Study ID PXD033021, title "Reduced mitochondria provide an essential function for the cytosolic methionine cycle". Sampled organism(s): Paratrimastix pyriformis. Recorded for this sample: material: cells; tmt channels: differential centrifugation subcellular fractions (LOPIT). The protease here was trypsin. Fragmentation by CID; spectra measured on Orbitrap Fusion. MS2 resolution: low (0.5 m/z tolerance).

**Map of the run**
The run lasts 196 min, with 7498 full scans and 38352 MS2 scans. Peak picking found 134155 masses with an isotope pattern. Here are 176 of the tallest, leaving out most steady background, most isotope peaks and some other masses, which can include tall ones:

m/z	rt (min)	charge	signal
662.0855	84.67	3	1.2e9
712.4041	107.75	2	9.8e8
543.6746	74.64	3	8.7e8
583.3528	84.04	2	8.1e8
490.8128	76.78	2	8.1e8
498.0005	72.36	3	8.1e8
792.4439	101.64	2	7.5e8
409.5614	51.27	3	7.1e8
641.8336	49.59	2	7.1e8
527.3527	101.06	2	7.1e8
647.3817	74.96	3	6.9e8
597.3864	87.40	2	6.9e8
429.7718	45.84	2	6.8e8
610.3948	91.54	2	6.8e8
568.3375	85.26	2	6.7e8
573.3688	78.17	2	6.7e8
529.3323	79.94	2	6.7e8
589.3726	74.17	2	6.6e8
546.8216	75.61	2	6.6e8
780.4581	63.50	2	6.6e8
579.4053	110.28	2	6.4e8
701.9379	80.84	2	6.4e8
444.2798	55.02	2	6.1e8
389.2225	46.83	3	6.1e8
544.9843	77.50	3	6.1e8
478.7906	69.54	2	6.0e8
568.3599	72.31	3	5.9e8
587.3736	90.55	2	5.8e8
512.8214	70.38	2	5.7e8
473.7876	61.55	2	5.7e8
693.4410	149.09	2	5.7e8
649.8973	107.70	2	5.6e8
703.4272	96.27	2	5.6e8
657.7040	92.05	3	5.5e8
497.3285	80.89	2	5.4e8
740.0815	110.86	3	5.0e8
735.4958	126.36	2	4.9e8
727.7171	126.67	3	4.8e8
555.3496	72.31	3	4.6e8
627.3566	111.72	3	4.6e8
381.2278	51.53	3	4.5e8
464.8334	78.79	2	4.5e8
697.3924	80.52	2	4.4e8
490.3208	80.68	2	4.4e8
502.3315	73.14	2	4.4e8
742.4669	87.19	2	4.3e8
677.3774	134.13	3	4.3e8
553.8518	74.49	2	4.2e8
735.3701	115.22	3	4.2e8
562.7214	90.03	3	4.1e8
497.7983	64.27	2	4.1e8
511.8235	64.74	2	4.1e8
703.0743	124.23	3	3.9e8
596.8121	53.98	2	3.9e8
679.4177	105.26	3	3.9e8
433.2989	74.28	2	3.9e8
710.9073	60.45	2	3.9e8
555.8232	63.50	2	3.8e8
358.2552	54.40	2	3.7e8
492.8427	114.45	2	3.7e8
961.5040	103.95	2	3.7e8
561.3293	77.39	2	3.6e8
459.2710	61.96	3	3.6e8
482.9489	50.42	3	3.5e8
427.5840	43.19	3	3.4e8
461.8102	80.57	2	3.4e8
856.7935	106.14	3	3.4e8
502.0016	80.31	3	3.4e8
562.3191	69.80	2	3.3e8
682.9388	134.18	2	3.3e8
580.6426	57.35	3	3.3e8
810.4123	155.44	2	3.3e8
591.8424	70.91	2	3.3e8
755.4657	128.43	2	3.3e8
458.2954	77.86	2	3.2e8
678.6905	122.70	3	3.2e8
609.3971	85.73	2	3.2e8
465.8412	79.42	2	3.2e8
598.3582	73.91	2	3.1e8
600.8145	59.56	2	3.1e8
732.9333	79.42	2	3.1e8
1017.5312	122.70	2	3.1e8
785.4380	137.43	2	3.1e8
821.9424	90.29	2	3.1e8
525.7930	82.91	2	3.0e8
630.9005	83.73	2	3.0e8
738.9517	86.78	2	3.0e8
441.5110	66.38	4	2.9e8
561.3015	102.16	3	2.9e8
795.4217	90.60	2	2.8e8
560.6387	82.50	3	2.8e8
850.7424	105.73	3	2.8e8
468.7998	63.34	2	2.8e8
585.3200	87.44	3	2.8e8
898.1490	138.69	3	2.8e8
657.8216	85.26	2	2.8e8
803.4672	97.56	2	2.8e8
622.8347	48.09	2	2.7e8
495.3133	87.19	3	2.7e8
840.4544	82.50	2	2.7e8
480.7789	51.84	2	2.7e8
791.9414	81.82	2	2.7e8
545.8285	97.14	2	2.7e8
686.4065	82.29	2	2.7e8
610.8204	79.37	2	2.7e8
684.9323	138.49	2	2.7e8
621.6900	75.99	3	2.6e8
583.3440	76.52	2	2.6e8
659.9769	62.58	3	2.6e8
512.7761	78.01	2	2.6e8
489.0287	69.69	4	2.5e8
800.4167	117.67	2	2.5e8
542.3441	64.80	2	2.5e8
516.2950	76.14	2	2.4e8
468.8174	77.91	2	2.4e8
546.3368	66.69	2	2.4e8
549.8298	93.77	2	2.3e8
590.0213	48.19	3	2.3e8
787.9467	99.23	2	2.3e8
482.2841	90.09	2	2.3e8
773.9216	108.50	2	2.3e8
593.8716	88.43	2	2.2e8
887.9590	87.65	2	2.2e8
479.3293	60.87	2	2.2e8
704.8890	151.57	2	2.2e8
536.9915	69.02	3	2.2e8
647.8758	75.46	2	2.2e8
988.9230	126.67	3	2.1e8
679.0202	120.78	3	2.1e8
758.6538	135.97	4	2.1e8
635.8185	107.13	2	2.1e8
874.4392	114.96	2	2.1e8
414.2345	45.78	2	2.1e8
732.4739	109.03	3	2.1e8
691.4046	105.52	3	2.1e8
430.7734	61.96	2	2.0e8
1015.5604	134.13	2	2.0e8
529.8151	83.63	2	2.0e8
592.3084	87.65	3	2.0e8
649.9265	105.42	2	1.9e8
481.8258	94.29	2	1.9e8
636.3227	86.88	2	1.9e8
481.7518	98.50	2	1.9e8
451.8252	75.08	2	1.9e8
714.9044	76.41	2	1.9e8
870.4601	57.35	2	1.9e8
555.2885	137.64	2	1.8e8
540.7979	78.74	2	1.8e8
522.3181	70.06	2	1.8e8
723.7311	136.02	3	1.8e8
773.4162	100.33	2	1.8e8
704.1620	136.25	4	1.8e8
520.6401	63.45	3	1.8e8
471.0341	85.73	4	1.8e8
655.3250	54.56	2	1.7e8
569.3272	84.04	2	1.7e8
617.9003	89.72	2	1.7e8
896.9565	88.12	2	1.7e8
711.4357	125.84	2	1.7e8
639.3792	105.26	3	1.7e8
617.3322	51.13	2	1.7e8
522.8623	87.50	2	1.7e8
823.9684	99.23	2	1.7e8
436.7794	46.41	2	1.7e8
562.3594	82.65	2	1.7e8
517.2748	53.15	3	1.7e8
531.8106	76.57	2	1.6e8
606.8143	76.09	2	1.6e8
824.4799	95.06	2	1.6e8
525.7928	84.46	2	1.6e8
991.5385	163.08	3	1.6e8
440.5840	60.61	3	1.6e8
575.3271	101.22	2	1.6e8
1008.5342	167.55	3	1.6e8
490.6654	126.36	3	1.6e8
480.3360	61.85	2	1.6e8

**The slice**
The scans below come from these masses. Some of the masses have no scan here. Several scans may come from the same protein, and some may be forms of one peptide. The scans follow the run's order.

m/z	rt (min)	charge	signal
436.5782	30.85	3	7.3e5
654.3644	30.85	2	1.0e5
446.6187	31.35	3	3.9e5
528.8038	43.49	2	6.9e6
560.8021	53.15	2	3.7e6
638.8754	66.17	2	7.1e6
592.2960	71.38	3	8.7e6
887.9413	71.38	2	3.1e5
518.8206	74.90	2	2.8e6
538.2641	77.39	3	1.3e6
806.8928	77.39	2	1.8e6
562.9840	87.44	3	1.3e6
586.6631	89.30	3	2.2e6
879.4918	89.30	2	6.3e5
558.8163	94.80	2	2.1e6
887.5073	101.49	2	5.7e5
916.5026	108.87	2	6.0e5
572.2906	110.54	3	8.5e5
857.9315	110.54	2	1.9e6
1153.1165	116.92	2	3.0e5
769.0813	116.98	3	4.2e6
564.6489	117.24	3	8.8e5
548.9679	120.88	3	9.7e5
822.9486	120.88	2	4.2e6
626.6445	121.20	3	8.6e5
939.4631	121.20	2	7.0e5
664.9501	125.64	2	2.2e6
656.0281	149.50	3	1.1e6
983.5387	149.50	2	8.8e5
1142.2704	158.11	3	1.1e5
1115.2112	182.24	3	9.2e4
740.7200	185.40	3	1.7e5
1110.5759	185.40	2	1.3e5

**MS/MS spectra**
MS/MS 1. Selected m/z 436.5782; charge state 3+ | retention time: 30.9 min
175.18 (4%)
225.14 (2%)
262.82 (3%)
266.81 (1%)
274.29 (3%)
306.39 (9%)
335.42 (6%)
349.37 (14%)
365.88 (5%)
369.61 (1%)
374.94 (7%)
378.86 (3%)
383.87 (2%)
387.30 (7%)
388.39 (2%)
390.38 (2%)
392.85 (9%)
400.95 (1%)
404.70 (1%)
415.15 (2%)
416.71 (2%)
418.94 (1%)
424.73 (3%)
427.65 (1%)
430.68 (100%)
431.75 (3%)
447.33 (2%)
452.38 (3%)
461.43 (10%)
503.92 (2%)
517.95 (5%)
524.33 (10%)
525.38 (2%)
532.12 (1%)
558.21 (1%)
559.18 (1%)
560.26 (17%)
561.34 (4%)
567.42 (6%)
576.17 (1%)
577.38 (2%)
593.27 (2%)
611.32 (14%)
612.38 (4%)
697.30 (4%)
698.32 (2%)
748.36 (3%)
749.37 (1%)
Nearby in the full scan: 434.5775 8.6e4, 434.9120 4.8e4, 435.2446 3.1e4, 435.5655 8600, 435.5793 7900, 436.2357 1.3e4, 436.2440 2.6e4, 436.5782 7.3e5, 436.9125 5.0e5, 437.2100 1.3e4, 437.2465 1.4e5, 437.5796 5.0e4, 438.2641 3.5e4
Call: [+229.1629]-C[+57.0215]AVHSHIVR
Est. probability: 0.99
Peak labels:
175.18 y1
262.82 y4++
274.29 y2
306.39 y5++
349.37 b4++
374.94 y6++
387.30 y3
388.39 y3 isotope
390.38 b1
392.85 b5++
430.68 precursor-H2O+++
461.43 b6++ or b2
517.95 b7++
524.33 y4
525.38 y4 isotope
560.26 b3
561.34 b3 isotope
567.42 b8++
611.32 y5
612.38 y5 isotope
697.30 b4
698.32 b4 isotope
748.36 y6
749.37 y6 isotope

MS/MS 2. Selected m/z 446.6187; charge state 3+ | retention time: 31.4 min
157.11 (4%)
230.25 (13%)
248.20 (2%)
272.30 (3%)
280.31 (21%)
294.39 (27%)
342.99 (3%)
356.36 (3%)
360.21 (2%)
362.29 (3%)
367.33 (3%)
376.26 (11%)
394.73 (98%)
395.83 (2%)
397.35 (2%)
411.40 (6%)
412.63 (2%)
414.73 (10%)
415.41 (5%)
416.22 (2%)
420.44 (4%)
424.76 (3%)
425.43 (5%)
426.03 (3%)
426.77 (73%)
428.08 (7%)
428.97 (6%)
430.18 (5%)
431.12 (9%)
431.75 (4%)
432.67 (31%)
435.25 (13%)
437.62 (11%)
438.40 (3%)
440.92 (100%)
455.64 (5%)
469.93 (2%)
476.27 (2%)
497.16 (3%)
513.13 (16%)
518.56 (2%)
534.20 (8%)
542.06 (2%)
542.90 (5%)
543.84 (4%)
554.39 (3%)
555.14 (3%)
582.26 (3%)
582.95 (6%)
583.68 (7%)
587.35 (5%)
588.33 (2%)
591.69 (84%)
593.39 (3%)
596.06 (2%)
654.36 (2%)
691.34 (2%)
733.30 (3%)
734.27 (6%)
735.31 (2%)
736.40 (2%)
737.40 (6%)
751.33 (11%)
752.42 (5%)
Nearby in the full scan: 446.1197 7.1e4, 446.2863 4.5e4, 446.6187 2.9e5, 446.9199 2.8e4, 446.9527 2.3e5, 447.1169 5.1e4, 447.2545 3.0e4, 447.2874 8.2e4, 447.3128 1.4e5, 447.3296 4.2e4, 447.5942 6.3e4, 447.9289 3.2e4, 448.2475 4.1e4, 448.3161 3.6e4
Call: [+229.1629]-K[+229.1629]PPQ[+0.9840]RPR
Est. probability: 0.90
Peak labels:
272.30 y2
294.39 b1++
376.26 y6++
440.92 precursor-H2O+++
534.20 b5++
587.35 b1
654.36 y5
751.33 y6
752.42 y6 isotope

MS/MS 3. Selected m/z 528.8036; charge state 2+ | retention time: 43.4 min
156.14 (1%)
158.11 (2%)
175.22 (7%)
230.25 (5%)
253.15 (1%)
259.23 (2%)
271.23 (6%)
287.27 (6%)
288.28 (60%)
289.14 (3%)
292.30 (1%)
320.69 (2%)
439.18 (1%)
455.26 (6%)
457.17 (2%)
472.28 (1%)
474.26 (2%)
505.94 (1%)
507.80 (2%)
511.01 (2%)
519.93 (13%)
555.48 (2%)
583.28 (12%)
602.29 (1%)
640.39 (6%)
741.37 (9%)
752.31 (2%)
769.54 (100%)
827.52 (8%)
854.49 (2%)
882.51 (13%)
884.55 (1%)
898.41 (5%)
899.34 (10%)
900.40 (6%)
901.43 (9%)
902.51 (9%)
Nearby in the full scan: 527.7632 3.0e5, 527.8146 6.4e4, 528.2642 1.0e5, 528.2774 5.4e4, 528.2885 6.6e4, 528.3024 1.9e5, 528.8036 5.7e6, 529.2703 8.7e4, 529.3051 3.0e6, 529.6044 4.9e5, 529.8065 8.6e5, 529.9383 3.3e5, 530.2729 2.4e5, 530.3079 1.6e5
Call: [+229.1629]-GPAQGELR
Est. probability: 0.99
Peak labels:
175.22 y1
271.23 y2-NH3
287.27 b1
288.28 y2
455.26 b3
474.26 y4
519.93 precursor-H2O++
583.28 b4
640.39 b5
741.37 a6
769.54 b6
882.51 b7

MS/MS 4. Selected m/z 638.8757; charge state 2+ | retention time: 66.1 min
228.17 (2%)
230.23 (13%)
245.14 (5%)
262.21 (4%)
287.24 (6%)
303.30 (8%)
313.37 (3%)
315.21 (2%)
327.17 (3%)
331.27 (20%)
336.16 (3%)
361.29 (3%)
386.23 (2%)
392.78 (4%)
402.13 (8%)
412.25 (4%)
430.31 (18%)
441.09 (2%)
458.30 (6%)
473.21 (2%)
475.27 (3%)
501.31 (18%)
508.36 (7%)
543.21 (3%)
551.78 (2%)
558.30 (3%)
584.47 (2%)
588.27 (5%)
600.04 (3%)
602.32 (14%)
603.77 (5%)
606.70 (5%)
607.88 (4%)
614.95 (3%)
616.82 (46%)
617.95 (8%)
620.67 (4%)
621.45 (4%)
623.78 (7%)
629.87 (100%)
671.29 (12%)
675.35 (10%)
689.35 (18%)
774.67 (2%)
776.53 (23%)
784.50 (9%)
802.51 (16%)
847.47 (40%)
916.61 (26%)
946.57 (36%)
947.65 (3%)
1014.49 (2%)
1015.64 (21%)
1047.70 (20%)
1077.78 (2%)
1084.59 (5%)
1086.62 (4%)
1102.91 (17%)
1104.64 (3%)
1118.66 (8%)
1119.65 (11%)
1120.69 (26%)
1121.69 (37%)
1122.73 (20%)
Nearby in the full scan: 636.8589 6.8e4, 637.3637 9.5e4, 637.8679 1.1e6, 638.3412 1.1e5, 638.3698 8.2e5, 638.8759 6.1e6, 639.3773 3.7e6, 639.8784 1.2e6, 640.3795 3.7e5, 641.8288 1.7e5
Call: [+229.1629]-TVATSINVSR
Est. probability: 0.99
Peak labels:
245.14 y2-NH3
262.21 y2
303.30 a1
331.27 b1
361.29 y3
412.25 b2-H2O
430.31 b2
458.30 y4-NH3
475.27 y4
501.31 b3
584.47 b4-H2O
602.32 b4
629.87 precursor-H2O++
675.35 y6
689.35 b5
776.53 y7
784.50 b6-H2O
802.51 b6
847.47 y8
916.61 b7
946.57 y9
947.65 y9 isotope
1015.64 b8
1084.59 b9-H2O

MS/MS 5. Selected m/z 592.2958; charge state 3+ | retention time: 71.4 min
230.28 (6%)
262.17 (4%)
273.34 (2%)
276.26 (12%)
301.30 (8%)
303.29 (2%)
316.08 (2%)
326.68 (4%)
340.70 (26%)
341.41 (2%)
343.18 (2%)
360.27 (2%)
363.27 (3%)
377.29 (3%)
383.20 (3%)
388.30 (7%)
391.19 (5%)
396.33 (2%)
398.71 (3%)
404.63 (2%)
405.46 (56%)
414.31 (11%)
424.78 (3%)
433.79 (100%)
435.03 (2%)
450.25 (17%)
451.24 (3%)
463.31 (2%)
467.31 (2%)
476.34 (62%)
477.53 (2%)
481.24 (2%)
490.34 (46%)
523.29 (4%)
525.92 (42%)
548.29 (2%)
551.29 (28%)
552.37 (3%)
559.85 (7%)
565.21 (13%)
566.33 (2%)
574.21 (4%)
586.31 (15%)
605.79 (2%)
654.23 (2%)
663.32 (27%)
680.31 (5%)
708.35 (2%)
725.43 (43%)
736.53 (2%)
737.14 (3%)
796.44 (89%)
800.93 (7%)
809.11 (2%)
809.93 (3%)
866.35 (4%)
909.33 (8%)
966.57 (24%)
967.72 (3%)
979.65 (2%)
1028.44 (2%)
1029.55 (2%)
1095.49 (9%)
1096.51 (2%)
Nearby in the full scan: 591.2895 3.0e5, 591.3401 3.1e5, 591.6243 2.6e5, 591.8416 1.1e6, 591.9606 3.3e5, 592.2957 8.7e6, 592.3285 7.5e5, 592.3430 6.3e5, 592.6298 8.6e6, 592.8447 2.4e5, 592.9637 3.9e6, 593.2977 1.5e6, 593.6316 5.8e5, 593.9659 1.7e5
Call: [+229.1629]-IAHEEGIAC[+57.0215]DFQR
Est. probability: 0.99
Peak labels:
276.26 b3++
303.29 y2
340.70 b4++
343.18 b1
398.71 y6++
405.46 b5++
414.31 b2
433.79 b6++
450.25 y3
451.24 y3 isotope
490.34 b7++
523.29 a3
525.92 b8++
551.29 b3
552.37 b3 isotope
565.21 y4
566.33 y4 isotope
586.31 precursor-H2O+++
605.79 b9++
663.32 b10++
680.31 b4
725.43 y5
796.44 y6
800.93 b12++
866.35 b6
909.33 y7
966.57 y8
967.72 y8 isotope
979.65 b7
1095.49 y9
1096.51 y9 isotope

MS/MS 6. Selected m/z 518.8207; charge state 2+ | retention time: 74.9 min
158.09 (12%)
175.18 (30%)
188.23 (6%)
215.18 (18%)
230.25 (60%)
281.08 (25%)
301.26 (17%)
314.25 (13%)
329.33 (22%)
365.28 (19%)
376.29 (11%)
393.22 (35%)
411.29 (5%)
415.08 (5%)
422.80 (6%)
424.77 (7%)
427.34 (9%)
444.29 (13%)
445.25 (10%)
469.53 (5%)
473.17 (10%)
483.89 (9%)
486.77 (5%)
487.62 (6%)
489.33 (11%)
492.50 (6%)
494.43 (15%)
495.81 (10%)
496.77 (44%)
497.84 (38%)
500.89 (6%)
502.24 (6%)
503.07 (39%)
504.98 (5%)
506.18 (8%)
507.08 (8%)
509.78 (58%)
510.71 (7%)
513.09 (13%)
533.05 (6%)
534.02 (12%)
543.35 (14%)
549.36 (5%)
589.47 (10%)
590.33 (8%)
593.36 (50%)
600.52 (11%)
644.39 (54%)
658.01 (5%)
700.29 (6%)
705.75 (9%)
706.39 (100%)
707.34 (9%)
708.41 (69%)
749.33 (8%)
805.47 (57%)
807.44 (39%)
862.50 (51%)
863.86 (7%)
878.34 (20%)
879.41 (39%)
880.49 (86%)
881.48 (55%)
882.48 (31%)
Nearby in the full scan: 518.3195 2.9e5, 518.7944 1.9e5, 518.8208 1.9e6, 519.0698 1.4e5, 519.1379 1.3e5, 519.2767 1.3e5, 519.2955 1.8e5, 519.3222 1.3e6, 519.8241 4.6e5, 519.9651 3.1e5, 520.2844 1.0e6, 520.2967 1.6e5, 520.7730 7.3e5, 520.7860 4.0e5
Call: [+229.1629]-YTVIVGR
Est. probability: 0.99
Peak labels:
158.09 y1-NH3
175.18 y1
215.18 y2-NH3
365.28 a1
393.22 b1
444.29 y4
509.78 precursor-H2O++
543.35 y5
593.36 b3
644.39 y6
706.39 b4
707.34 b4 isotope
805.47 b5
862.50 b6

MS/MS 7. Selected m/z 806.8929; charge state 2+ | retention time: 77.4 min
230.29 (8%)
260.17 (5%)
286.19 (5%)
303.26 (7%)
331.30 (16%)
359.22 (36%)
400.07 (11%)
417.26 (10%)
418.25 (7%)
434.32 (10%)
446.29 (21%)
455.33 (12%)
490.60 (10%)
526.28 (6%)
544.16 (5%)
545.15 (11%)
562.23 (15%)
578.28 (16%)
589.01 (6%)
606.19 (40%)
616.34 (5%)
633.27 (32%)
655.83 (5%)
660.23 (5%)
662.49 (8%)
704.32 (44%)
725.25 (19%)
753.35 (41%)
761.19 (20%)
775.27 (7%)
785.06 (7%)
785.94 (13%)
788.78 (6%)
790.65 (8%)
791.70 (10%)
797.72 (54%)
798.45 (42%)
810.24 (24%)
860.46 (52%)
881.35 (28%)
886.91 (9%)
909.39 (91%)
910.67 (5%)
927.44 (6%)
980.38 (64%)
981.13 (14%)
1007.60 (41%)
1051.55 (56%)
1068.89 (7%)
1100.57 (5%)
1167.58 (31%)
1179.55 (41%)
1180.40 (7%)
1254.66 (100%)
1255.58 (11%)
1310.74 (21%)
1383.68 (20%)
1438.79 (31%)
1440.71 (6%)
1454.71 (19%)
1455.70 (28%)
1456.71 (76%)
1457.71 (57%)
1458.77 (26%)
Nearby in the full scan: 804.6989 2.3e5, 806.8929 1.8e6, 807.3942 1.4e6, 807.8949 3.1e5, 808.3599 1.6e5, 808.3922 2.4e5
Call: [+229.1629]-ESC[+57.0215]FGVAAQMQR
Est. probability: 0.99
Peak labels:
286.19 y2-NH3
303.26 y2
331.30 a1
359.22 b1
417.26 y3-NH3
434.32 y3
446.29 b2
544.16 y4-H2O
545.15 y4-NH3
562.23 y4
578.28 a3
606.19 b3
616.34 y5-NH3
633.27 y5
704.32 y6
725.25 a4
753.35 b4
797.72 precursor-H2O++
810.24 b5
860.46 y8
881.35 a6
909.39 b6
980.38 b7
1007.60 y9
1051.55 b8
1167.58 y10
1179.55 b9
1180.40 b9 isotope
1254.66 y11
1255.58 y11 isotope
1310.74 b10
1438.79 b11

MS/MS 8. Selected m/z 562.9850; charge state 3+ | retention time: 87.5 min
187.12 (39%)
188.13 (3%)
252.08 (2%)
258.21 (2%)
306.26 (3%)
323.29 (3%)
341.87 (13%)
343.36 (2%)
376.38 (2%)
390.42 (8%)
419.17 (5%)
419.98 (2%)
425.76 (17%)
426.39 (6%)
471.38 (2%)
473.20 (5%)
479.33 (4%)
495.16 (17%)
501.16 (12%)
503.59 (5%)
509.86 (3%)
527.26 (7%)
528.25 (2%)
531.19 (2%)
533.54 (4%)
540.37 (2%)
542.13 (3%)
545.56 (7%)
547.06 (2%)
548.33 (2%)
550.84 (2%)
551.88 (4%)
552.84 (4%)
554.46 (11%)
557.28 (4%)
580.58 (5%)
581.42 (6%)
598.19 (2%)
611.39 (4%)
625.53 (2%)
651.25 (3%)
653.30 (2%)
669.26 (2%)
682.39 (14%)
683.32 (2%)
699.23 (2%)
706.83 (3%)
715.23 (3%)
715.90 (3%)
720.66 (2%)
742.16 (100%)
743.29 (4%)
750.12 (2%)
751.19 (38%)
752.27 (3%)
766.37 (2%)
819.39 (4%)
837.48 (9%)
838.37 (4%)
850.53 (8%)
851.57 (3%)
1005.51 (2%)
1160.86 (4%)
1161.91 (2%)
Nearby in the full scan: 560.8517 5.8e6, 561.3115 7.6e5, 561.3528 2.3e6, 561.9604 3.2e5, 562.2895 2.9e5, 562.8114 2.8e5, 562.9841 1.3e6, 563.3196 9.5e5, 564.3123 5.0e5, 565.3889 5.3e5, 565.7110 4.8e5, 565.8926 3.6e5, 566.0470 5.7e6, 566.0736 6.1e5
Call: [+229.1629]-APAAAAPAPAAAPATAPA
Est. probability: 0.99
Peak labels:
187.12 y2
258.21 y3
341.87 b6++
425.76 b8++
509.86 b10++
527.26 y6
528.25 y6 isotope
540.37 b4
545.56 b11++
611.39 b5
682.39 b6
683.32 b6 isotope
742.16 b16-H2O++
751.19 b16++
837.48 y10
838.37 y10 isotope
850.53 b8
851.57 b8 isotope
1005.51 y12

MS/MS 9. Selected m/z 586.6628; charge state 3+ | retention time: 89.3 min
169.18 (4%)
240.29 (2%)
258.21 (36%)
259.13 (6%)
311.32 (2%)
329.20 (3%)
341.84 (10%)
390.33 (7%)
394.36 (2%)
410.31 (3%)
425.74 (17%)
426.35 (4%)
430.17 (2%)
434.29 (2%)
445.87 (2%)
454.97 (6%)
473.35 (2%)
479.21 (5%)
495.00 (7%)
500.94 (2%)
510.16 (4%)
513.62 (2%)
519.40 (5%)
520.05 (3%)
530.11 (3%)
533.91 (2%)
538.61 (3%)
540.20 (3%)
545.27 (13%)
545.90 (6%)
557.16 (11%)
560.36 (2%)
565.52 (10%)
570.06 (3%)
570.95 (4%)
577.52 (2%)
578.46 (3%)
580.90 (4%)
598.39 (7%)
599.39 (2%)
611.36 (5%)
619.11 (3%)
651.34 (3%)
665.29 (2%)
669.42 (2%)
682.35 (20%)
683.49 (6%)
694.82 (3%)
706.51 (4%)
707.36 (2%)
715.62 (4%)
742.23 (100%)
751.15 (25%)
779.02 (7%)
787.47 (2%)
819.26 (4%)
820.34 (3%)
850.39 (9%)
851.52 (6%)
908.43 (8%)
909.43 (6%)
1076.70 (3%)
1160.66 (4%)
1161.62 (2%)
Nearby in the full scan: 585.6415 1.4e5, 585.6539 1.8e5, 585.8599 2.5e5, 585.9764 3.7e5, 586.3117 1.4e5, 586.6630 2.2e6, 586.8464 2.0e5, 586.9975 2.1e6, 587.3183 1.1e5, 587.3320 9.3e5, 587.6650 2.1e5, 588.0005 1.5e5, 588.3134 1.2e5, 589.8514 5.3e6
Relative to scan 8, this peptide measures about 71.03 Da heavier. Recurring here: that scan's b4, b5, b6, b6++, b8, b8++, b11++ and b16++. Shifted by that mass: scan 8's y2 to 258.21 (y3 here), y3 to 329.20 (y4 here), y6 to 598.39 (y7 here), y10 to 908.43 (y11 here).
Call: [+229.1629]-APAAAAPAPAAAPATAPAA
Est. probability: 0.99
Peak labels:
258.21 y3
311.32 y4-H2O
329.20 y4
341.84 b6++
425.74 b8++
430.17 y5
540.20 b4
545.27 b11++
565.52 y14-H2O++
598.39 y7
599.39 y7 isotope
611.36 b5
651.34 y8-H2O
669.42 y8
682.35 b6
683.49 b6 isotope
742.23 b16-H2O++
751.15 b16++
850.39 b8
851.52 b8 isotope
908.43 y11
909.43 y11 isotope
1160.66 b12
1161.62 b12 isotope

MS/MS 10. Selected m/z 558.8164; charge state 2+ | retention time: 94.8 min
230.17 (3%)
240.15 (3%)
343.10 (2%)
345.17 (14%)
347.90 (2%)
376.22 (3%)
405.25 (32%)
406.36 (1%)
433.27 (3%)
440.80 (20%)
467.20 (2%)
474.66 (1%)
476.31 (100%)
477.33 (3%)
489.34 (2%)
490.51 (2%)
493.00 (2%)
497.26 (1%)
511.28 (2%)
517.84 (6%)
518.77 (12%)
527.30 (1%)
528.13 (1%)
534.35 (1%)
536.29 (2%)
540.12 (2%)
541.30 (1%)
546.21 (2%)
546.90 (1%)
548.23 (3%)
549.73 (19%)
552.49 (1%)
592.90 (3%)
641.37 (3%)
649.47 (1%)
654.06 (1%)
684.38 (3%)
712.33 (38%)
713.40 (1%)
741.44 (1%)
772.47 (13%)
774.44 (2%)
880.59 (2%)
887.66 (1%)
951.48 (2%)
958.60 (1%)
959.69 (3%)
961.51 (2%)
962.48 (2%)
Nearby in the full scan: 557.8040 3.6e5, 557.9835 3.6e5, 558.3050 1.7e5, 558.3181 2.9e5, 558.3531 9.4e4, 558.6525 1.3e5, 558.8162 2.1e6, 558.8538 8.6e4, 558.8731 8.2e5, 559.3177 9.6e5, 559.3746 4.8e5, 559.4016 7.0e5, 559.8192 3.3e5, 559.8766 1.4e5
Call: [+229.1629]-AAPATAPAAF
Est. probability: 0.90
Peak labels:
405.25 y4
406.36 y4 isotope
476.31 y5
477.33 y5 isotope
549.73 precursor-H2O++
641.37 b5
684.38 a6
712.33 b6
713.40 b6 isotope
880.59 b8

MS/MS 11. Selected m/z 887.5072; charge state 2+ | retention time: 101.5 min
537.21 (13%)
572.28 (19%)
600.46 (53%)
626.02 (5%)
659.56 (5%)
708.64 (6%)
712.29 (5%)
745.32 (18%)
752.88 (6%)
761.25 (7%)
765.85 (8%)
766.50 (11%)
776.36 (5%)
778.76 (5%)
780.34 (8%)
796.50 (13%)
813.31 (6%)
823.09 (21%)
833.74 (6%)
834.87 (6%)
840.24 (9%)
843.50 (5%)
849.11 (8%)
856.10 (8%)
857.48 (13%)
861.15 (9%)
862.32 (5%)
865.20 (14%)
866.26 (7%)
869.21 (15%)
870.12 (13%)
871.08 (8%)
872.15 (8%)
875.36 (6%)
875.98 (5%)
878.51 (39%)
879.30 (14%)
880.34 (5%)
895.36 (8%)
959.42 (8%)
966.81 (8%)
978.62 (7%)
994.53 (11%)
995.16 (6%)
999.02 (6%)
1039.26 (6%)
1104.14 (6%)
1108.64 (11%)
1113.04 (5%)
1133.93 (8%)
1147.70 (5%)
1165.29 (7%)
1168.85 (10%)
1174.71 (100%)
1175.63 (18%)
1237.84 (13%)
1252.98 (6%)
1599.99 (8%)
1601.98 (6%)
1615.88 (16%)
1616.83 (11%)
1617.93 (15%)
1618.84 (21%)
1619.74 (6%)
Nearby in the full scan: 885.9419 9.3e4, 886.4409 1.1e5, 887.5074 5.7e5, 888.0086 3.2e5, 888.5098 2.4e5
Call: [+42.0106]-SLK[+229.1629]PVVVNESFQR
Est. probability: 0.99
Peak labels:
537.21 y4
572.28 a3
600.46 b3
766.50 y11++
780.34 y6
796.50 b5
823.09 y12++
878.51 precursor-H2O++
895.36 b6
978.62 y8
994.53 b7
1108.64 b8
1174.71 y10
1175.63 y10 isotope
1237.84 b9
1599.99 b12

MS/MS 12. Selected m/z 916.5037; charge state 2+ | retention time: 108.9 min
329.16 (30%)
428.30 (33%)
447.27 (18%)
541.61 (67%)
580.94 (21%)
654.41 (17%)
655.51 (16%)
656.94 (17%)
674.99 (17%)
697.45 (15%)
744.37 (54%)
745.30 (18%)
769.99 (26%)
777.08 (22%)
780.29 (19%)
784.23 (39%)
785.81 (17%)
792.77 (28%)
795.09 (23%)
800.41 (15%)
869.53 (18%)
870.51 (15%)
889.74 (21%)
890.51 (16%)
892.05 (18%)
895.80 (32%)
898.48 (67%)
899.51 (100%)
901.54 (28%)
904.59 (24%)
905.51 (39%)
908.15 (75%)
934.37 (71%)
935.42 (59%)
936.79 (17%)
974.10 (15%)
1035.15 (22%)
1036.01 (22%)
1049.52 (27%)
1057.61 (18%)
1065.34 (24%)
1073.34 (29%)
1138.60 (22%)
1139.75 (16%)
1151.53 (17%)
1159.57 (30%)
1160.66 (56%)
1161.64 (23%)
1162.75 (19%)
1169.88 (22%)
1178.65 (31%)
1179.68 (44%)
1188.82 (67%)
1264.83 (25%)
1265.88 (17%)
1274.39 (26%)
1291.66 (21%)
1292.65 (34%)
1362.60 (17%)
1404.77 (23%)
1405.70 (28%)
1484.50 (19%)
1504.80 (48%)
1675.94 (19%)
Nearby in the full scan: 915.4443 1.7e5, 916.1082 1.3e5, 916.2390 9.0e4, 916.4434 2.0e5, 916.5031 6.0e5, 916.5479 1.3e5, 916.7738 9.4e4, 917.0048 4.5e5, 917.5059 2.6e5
Call: [+229.1629]-VVLLEDGTIASGESGR
Est. probability: 0.90
Peak labels:
329.16 b1
428.30 b2
541.61 b3
580.94 y12-H2O++
654.41 b4
898.48 b6
934.37 y10
1049.52 y11
1169.88 b9
1178.65 y12
1291.66 y13
1404.77 y14

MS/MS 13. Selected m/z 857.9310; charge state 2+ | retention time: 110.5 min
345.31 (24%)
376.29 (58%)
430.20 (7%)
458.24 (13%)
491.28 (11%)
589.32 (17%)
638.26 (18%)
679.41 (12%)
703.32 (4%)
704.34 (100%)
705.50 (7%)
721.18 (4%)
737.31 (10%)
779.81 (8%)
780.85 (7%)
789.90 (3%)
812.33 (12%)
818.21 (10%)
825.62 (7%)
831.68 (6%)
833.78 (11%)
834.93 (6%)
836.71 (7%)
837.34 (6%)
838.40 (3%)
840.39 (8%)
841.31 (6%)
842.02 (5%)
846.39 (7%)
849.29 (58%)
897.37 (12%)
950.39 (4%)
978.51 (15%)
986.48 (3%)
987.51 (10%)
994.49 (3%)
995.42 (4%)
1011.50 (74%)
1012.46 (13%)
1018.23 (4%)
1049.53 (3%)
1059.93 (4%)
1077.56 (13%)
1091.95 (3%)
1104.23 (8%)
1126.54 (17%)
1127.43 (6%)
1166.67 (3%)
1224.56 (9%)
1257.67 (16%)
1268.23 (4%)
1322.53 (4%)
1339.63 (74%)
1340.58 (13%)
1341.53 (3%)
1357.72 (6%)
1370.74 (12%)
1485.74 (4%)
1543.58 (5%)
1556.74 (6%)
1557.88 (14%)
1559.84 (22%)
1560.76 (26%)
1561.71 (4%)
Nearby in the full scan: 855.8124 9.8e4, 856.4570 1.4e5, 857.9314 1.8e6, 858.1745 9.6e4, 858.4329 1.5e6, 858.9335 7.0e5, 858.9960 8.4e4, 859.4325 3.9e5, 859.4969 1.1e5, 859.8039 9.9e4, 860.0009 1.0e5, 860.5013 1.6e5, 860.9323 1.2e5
Call: [+229.1629]-DIMDNC[+57.0215]VFDK[+229.1629]
Est. probability: 0.99
Peak labels:
345.31 b1
376.29 y1
430.20 a2
458.24 b2
491.28 y2
589.32 b3
638.26 y3
704.34 b4
705.50 b4 isotope
737.31 y4
818.21 b5
849.29 precursor-H2O++
897.37 y5
950.39 a6
978.51 b6
994.49 y6-NH3
1011.50 y6
1012.46 y6 isotope
1049.53 a7
1077.56 b7
1126.54 y7
1127.43 y7 isotope
1224.56 b8
1257.67 y8
1322.53 b9-NH3
1339.63 b9
1340.58 b9 isotope
1370.74 y9

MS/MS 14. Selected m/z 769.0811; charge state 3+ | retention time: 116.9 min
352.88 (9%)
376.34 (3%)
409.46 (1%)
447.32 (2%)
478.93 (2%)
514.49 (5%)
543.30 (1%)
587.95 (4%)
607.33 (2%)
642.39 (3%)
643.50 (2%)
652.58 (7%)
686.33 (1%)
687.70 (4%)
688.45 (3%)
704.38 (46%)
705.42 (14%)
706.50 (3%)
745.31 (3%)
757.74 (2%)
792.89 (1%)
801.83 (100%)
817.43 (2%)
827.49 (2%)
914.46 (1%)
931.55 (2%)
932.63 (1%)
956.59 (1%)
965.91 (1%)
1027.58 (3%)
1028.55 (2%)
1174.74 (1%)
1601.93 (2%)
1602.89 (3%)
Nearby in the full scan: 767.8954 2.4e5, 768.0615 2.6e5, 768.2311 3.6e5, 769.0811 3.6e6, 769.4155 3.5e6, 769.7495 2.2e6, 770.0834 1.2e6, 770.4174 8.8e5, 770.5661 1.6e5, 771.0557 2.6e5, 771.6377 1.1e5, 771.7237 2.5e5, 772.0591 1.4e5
Call: [+229.1629]-EALVGQEAFEANLPC[+57.0215]AK[+229.1629]
Est. probability: 0.99
Peak labels:
352.88 y4++
376.34 y1
447.32 y2
514.49 b8++
543.30 b3
587.95 b9++
607.33 y3
642.39 b4
652.58 b10++
687.70 b11++
704.38 y4
705.42 y4 isotope
745.31 b12++
801.83 b13++
827.49 b6
931.55 y6
932.63 y6 isotope
1027.58 b8
1028.55 b8 isotope
1174.74 b9
1601.93 b13
1602.89 b13 isotope

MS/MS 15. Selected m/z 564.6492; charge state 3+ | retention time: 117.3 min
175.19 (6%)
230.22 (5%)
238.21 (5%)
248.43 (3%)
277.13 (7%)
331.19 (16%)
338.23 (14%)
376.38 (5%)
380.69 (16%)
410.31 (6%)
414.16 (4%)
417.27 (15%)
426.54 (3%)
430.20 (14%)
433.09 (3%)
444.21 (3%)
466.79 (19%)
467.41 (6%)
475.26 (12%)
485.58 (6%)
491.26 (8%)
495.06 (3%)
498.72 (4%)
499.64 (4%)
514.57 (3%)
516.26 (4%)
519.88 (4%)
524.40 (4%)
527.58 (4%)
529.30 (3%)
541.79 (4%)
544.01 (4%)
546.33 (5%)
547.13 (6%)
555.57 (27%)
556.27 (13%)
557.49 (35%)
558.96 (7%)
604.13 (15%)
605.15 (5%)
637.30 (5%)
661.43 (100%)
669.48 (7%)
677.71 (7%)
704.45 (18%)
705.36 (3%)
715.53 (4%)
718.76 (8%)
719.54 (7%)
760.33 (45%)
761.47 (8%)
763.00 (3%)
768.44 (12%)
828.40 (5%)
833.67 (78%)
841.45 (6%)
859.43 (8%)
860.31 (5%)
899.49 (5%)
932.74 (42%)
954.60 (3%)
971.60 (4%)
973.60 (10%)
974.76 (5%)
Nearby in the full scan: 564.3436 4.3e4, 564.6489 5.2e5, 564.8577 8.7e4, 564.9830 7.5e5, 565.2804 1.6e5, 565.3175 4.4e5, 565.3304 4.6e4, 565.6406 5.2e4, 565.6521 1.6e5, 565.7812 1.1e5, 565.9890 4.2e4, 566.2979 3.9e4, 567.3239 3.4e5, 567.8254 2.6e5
Call: [+229.1629]-LTLFEVVGEHYR
Est. probability: 0.99
Peak labels:
175.19 y1
331.19 y5++
338.23 y2
380.69 y6++
417.27 y10+++ or b5++
430.20 y7++
444.21 b2
466.79 b6++
475.26 y3
557.49 b3
604.13 y4
605.15 y4 isotope
661.43 y5
704.45 b4
705.36 b4 isotope
760.33 y6
761.47 y6 isotope
833.67 b5
859.43 y7
860.31 y7 isotope
932.74 b6

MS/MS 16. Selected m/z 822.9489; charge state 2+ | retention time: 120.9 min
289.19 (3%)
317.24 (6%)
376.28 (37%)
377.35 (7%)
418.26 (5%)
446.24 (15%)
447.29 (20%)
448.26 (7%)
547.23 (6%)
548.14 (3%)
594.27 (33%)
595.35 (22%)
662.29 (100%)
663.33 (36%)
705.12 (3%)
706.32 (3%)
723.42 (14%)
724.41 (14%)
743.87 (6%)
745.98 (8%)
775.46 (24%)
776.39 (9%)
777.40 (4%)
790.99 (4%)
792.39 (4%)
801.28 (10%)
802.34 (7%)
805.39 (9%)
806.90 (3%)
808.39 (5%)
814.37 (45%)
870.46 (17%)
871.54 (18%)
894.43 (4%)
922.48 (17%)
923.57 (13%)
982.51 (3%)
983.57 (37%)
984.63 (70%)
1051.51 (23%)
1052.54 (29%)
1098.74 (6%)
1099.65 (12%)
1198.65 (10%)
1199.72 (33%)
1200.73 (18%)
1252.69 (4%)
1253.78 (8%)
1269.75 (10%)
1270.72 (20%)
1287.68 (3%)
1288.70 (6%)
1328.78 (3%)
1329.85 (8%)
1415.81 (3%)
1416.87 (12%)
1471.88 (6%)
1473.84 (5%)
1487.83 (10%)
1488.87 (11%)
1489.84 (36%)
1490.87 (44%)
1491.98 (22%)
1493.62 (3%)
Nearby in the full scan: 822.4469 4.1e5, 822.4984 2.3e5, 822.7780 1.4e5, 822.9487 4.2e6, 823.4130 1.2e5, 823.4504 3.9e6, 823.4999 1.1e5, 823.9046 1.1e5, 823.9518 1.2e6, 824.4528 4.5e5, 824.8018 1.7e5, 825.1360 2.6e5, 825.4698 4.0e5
Call: [+229.1629]-SETDLFEFAK[+229.1629]
Est. probability: 0.99
Peak labels:
289.19 a1
317.24 b1
376.28 y1
377.35 y1 isotope
418.26 a2
446.24 b2
447.29 y2
448.26 y2 isotope
547.23 b3
548.14 b3 isotope
594.27 y3
662.29 b4
663.33 b4 isotope
723.42 y4
775.46 b5
776.39 b5 isotope
814.37 precursor-H2O++
870.46 y5
894.43 a6
922.48 b6
923.57 b6 isotope
983.57 y6
1051.51 b7
1098.74 y7
1198.65 b8
1199.72 y8
1200.73 y8 isotope
1269.75 b9
1328.78 y9

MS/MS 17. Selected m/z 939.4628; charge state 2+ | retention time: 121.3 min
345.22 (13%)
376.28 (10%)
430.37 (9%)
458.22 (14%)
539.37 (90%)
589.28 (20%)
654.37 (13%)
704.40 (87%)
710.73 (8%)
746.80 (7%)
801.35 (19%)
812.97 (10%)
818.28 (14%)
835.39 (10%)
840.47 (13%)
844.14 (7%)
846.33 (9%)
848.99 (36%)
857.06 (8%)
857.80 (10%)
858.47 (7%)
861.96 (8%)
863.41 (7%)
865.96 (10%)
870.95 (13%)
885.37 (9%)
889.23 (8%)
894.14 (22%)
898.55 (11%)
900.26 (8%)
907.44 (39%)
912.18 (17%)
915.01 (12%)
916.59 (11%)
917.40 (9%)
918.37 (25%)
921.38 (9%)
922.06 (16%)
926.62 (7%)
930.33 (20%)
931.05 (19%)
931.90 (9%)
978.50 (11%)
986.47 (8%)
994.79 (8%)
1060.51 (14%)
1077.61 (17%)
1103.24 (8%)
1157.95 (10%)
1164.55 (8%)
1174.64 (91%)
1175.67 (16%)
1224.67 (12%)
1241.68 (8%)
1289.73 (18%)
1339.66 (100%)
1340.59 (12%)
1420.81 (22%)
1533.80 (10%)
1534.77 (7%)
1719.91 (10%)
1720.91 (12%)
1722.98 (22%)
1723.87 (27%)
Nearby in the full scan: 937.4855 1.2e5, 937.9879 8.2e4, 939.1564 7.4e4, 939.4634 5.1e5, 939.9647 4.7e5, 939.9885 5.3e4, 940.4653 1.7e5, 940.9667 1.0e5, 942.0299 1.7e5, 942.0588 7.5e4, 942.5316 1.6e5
Compared with scan 13, the neutral mass is about 163.06 Da heavier. Shared peaks include scan 13's b2, b3, b4, b5, b6, b7, b8 and b9. Shifted by that mass: scan 13's y1 to 539.37 (y2 here), y2 to 654.37 (y3 here), y5 to 1060.51 (y6 here), y6 to 1174.64 (y7 here), y7 to 1289.73 (y8 here).
Call: [+229.1629]-DIMDNC[+57.0215]VFDK[+229.1629]Y
Est. probability: 0.99
Peak labels:
345.22 b1
430.37 a2
458.22 b2
539.37 y2
589.28 b3
654.37 y3
704.40 b4
801.35 y4 or b5-NH3
818.28 b5
848.99 b10++
930.33 precursor-H2O++
978.50 b6
1060.51 y6
1077.61 b7
1174.64 y7
1175.67 y7 isotope
1224.67 b8
1289.73 y8
1339.66 b9
1340.59 b9 isotope
1420.81 y9
1533.80 y10
1534.77 y10 isotope

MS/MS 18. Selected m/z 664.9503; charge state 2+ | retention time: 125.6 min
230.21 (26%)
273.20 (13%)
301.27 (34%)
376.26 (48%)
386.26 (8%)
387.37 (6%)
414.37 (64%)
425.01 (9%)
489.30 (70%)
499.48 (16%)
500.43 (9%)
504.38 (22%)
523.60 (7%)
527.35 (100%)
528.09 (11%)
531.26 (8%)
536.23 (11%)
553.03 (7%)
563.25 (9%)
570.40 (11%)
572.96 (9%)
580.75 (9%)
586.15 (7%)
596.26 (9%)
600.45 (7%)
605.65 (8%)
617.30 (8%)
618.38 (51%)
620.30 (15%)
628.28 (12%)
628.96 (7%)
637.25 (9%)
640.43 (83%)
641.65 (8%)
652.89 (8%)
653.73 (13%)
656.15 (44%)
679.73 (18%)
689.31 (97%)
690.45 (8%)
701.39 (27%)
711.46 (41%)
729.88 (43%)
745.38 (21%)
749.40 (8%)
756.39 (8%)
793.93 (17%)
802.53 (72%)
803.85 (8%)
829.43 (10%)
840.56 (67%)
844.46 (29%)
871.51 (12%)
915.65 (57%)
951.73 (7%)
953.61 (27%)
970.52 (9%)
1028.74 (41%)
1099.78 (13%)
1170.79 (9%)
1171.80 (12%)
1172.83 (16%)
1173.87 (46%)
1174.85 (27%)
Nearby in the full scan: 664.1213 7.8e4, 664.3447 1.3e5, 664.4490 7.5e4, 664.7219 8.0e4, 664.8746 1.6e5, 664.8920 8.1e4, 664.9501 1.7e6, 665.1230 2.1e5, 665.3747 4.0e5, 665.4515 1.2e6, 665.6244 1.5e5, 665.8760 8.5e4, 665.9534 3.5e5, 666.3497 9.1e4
Call: [+229.1629]-ALLLAELK[+229.1629]
Est. probability: 0.99
Peak labels:
273.20 a1
301.27 b1
376.26 y1
386.26 a2
414.37 b2
489.30 y2
499.48 a3
527.35 b3
600.45 y3-H2O
618.38 y3
640.43 b4
656.15 precursor-H2O++
689.31 y4
690.45 y4 isotope
711.46 b5
802.53 y5
840.56 b6
915.65 y6
953.61 b7
1028.74 y7

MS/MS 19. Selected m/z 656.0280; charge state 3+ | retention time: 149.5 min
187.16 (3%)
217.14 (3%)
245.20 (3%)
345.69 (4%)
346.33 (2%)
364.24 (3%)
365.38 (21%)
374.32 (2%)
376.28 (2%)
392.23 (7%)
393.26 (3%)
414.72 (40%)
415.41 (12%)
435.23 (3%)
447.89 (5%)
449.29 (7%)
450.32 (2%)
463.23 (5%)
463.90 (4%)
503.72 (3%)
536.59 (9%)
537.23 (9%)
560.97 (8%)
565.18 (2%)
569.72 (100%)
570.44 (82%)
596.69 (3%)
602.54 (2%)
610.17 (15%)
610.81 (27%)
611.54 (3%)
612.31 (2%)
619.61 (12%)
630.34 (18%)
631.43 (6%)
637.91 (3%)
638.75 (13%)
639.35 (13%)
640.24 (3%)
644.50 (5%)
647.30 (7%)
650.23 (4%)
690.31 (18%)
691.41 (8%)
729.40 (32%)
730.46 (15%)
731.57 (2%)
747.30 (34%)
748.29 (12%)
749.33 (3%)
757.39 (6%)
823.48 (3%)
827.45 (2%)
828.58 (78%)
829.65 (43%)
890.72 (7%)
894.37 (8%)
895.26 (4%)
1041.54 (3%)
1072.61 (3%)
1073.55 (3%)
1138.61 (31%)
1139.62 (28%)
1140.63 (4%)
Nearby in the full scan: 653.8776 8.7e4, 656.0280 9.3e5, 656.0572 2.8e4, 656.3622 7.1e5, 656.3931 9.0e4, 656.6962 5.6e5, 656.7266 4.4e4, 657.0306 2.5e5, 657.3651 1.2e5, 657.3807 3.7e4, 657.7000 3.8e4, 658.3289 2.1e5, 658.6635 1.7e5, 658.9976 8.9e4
Call: [+229.1629]-SLTVVVPFFGPGTMER
Est. probability: 0.99
Peak labels:
345.69 y6++
365.38 b5++ or y7-H2O++
414.72 b6++
435.23 y3
447.89 y8++
537.23 b8++
560.97 y10-H2O++
569.72 y10++
610.17 b9++ or y11-H2O++
619.61 y11++
630.34 b4
631.43 b4 isotope
639.35 b10++
690.31 y6
691.41 y6 isotope
729.40 b5
730.46 b5 isotope
747.30 y7
748.29 y7 isotope
757.39 b13-H2O++
828.58 b6
829.65 b6 isotope
894.37 y8
895.26 y8 isotope
1041.54 y9
1072.61 b8
1138.61 y10

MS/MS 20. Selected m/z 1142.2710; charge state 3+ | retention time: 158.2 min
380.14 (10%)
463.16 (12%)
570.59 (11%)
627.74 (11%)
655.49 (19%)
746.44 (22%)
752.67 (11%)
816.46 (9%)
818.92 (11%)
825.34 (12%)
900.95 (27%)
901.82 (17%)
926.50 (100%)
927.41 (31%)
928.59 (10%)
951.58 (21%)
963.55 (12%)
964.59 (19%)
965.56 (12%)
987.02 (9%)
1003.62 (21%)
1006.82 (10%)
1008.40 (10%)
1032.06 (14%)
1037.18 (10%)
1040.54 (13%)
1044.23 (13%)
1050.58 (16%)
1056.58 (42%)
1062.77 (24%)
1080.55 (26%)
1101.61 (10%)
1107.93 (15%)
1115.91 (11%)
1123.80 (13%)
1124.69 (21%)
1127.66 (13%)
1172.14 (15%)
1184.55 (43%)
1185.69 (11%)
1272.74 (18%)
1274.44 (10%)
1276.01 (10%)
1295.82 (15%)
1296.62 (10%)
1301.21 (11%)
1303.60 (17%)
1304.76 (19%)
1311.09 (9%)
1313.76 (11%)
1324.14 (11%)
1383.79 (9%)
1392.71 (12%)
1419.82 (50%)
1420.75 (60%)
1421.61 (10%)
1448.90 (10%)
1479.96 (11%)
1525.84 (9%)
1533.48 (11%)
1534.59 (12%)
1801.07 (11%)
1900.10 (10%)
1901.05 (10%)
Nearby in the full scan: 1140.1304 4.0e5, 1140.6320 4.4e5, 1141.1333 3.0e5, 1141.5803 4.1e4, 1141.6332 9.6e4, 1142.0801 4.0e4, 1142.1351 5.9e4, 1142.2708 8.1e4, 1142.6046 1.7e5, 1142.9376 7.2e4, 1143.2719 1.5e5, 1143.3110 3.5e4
Call: [+229.1629]-LALQC[+57.0215]PC[+57.0215]SLFPGQVVLVEGSNPGGDQILAR
Est. probability: 0.90
Peak labels:
655.49 b4
926.50 y9
927.41 y9 isotope
1003.62 y20++
1040.54 y10
1056.58 b17++
1124.69 y22-H2O++
1127.66 y11
1184.55 y12
1185.69 y12 isotope
1272.74 b9
1313.76 y13
1419.82 b10
1525.84 y15
1801.07 b14
1900.10 b15
1901.05 b15 isotope

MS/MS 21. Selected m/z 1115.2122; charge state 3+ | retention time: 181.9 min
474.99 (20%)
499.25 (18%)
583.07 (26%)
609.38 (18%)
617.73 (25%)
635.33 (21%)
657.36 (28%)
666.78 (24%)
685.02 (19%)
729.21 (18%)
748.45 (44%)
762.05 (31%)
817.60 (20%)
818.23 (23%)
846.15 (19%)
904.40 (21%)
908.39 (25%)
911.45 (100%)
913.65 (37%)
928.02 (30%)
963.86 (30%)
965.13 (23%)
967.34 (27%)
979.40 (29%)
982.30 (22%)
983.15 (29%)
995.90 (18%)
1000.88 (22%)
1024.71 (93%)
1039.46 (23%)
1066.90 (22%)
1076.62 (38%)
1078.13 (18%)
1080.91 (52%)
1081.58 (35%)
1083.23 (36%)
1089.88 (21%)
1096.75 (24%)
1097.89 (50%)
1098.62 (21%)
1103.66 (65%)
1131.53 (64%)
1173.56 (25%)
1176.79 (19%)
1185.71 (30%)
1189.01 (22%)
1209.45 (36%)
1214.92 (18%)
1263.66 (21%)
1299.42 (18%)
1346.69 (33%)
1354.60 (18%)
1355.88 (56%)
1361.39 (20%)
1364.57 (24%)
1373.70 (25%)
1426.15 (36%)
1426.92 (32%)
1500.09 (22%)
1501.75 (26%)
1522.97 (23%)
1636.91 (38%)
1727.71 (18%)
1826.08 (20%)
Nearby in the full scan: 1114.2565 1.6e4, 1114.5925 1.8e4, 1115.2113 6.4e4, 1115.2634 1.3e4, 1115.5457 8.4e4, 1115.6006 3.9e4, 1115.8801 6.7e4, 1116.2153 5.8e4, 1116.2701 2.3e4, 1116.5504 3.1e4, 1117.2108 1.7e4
Call: [+229.1629]-LSESIEC[+57.0215]DVC[+57.0215]VIGGGIAGLTTAYLC[+57.0215]AGDGR
Est. probability: 0.90
Peak labels:
635.33 y6
748.45 y7
818.23 y17-H2O++ or b12++
911.45 y8
982.30 y9
995.90 b17++
1080.91 b19++
1131.53 b20++
1354.60 y13

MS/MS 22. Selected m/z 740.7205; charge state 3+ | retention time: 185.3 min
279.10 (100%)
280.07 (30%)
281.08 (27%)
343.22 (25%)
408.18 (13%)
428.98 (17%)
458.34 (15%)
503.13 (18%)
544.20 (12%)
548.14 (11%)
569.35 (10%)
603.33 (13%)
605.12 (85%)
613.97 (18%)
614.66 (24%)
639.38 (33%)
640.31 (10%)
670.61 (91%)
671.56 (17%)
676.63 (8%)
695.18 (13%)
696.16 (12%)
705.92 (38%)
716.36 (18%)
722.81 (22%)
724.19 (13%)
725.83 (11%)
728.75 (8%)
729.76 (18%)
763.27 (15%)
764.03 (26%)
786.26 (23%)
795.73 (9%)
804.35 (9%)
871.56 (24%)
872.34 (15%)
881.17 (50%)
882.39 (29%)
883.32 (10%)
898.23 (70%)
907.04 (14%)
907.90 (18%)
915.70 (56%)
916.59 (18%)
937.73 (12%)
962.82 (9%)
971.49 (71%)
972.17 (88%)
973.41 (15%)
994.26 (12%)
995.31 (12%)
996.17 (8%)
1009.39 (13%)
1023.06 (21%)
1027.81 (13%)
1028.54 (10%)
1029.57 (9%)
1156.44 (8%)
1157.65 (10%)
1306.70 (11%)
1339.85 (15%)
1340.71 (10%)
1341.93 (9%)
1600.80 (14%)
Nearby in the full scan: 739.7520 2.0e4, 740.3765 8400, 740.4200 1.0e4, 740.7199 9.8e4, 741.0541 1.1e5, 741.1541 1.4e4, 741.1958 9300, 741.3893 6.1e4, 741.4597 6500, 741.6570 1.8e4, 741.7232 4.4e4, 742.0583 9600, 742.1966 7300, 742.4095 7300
Call: [+229.1629]-LPAGAFEPTLLWDTAEPY
Est. probability: 0.99
Peak labels:
279.10 y2
343.22 b1
408.18 y3
613.97 b10++
639.38 b5
640.31 b5 isotope
670.61 b11++
695.18 y6
763.27 b12++
786.26 b6
871.56 b14++
881.17 y7
898.23 b15-H2O++
907.04 b15++
915.70 b7
916.59 b7 isotope
971.49 b16++
994.26 y8
1339.85 b11
1340.71 b11 isotope

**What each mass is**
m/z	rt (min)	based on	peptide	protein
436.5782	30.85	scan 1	[+229.1629]-C[+57.0215]AVHSHIVR	peptidylprolyl isomerase (A0ABQ8UMI2)
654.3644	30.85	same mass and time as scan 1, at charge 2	[+229.1629]-C[+57.0215]AVHSHIVR	peptidylprolyl isomerase (A0ABQ8UMI2)
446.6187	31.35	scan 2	[+229.1629]-K[+229.1629]PPQ[+0.9840]RPR	peptidylprolyl isomerase (A0ABQ8UMI2)
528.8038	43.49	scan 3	[+229.1629]-GPAQGELR	FAD-dependent oxidoreductase (A0ABQ8UW21)
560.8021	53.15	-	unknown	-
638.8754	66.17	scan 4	[+229.1629]-TVATSINVSR	peptidylprolyl isomerase (A0ABQ8UMI2)
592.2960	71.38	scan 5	[+229.1629]-IAHEEGIAC[+57.0215]DFQR	FAD-dependent oxidoreductase (A0ABQ8UW21)
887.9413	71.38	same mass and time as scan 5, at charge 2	[+229.1629]-IAHEEGIAC[+57.0215]DFQR	FAD-dependent oxidoreductase (A0ABQ8UW21)
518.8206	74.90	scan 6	[+229.1629]-YTVIVGR	Galactokinase (A0ABQ8UHN6)
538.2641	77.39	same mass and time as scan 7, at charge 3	[+229.1629]-ESC[+57.0215]FGVAAQMQR	Galactokinase (A0ABQ8UHN6)
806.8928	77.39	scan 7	[+229.1629]-ESC[+57.0215]FGVAAQMQR	Galactokinase (A0ABQ8UHN6)
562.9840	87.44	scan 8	[+229.1629]-APAAAAPAPAAAPATAPA	peptidylprolyl isomerase (A0ABQ8UMI2)
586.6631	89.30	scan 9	[+229.1629]-APAAAAPAPAAAPATAPAA	peptidylprolyl isomerase (A0ABQ8UMI2)
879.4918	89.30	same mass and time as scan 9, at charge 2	[+229.1629]-APAAAAPAPAAAPATAPAA	peptidylprolyl isomerase (A0ABQ8UMI2)
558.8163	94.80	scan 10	[+229.1629]-AAPATAPAAF	peptidylprolyl isomerase (A0ABQ8UMI2)
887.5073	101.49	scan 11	[+42.0106]-SLK[+229.1629]PVVVNESFQR	mitogen-activated protein kinase kinase kinase (A0ABQ8UD21)
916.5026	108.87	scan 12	[+229.1629]-VVLLEDGTIASGESGR	FAD-dependent oxidoreductase (A0ABQ8UW21)
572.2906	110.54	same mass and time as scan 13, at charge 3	[+229.1629]-DIMDNC[+57.0215]VFDK[+229.1629]	peptidylprolyl isomerase (A0ABQ8UMI2)
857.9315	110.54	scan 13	[+229.1629]-DIMDNC[+57.0215]VFDK[+229.1629]	peptidylprolyl isomerase (A0ABQ8UMI2)
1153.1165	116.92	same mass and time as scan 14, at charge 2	[+229.1629]-EALVGQEAFEANLPC[+57.0215]AK[+229.1629]	peptidylprolyl isomerase (A0ABQ8UMI2)
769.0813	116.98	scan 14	[+229.1629]-EALVGQEAFEANLPC[+57.0215]AK[+229.1629]	peptidylprolyl isomerase (A0ABQ8UMI2)
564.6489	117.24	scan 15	[+229.1629]-LTLFEVVGEHYR	mitogen-activated protein kinase kinase kinase (A0ABQ8UD21)
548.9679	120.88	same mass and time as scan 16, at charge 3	[+229.1629]-SETDLFEFAK[+229.1629]	peptidylprolyl isomerase (A0ABQ8UMI2)
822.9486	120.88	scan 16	[+229.1629]-SETDLFEFAK[+229.1629]	peptidylprolyl isomerase (A0ABQ8UMI2)
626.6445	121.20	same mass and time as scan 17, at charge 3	[+229.1629]-DIMDNC[+57.0215]VFDK[+229.1629]Y	peptidylprolyl isomerase (A0ABQ8UMI2)
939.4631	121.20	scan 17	[+229.1629]-DIMDNC[+57.0215]VFDK[+229.1629]Y	peptidylprolyl isomerase (A0ABQ8UMI2)
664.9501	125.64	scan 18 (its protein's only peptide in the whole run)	[+229.1629]-ALLLAELK[+229.1629]	Protein kinase domain-containing protein (A0ABQ8UC94) (rests on one peptide)
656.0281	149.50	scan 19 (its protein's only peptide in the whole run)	[+229.1629]-SLTVVVPFFGPGTMER	Ribose-phosphate pyrophosphokinase 4 (A0ABQ8UP33) (rests on one peptide)
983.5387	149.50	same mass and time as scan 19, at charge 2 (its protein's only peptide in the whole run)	[+229.1629]-SLTVVVPFFGPGTMER	Ribose-phosphate pyrophosphokinase 4 (A0ABQ8UP33) (rests on one peptide)
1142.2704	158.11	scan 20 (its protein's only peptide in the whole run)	[+229.1629]-LALQC[+57.0215]PC[+57.0215]SLFPGQVVLVEGSNPGGDQILAR	DNA polymerase alpha subunit B (A0ABQ8UTE1) (rests on one peptide)
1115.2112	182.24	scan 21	[+229.1629]-LSESIEC[+57.0215]DVC[+57.0215]VIGGGIAGLTTAYLC[+57.0215]AGDGR	FAD-dependent oxidoreductase (A0ABQ8UW21)
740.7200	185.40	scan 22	[+229.1629]-LPAGAFEPTLLWDTAEPY	FAD-dependent oxidoreductase (A0ABQ8UW21)
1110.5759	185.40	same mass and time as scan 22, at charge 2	[+229.1629]-LPAGAFEPTLLWDTAEPY	FAD-dependent oxidoreductase (A0ABQ8UW21)

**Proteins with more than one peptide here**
- Scans 1, 2, 4, 8, 9, 10, 13, 14, 16 and 17: 10 peptides of peptidylprolyl isomerase (PAPYR_3419, A0ABQ8UMI2). These scans cover residues 86-102, 316-325, 328-337, 802-812, 827-835, 846-852 and 874-893 of its 893 residues.
- Scans 3, 5, 12, 21 and 22: 5 peptides of FAD-dependent oxidoreductase (PAPYR_1887, A0ABQ8UW21). These scans cover residues 223-252, 254-269, 311-323, 332-339 and 457-474 of its 716 residues.
- Scans 6 and 7: 2 peptides of Galactokinase (PAPYR_6471, A0ABQ8UHN6). These scans cover residues 52-58 and 251-262 of its 467 residues.
- Scans 11 and 15: 2 peptides of mitogen-activated protein kinase kinase kinase (PAPYR_7986, A0ABQ8UD21). These scans cover residues 2-14 and 130-141 of its 662 residues.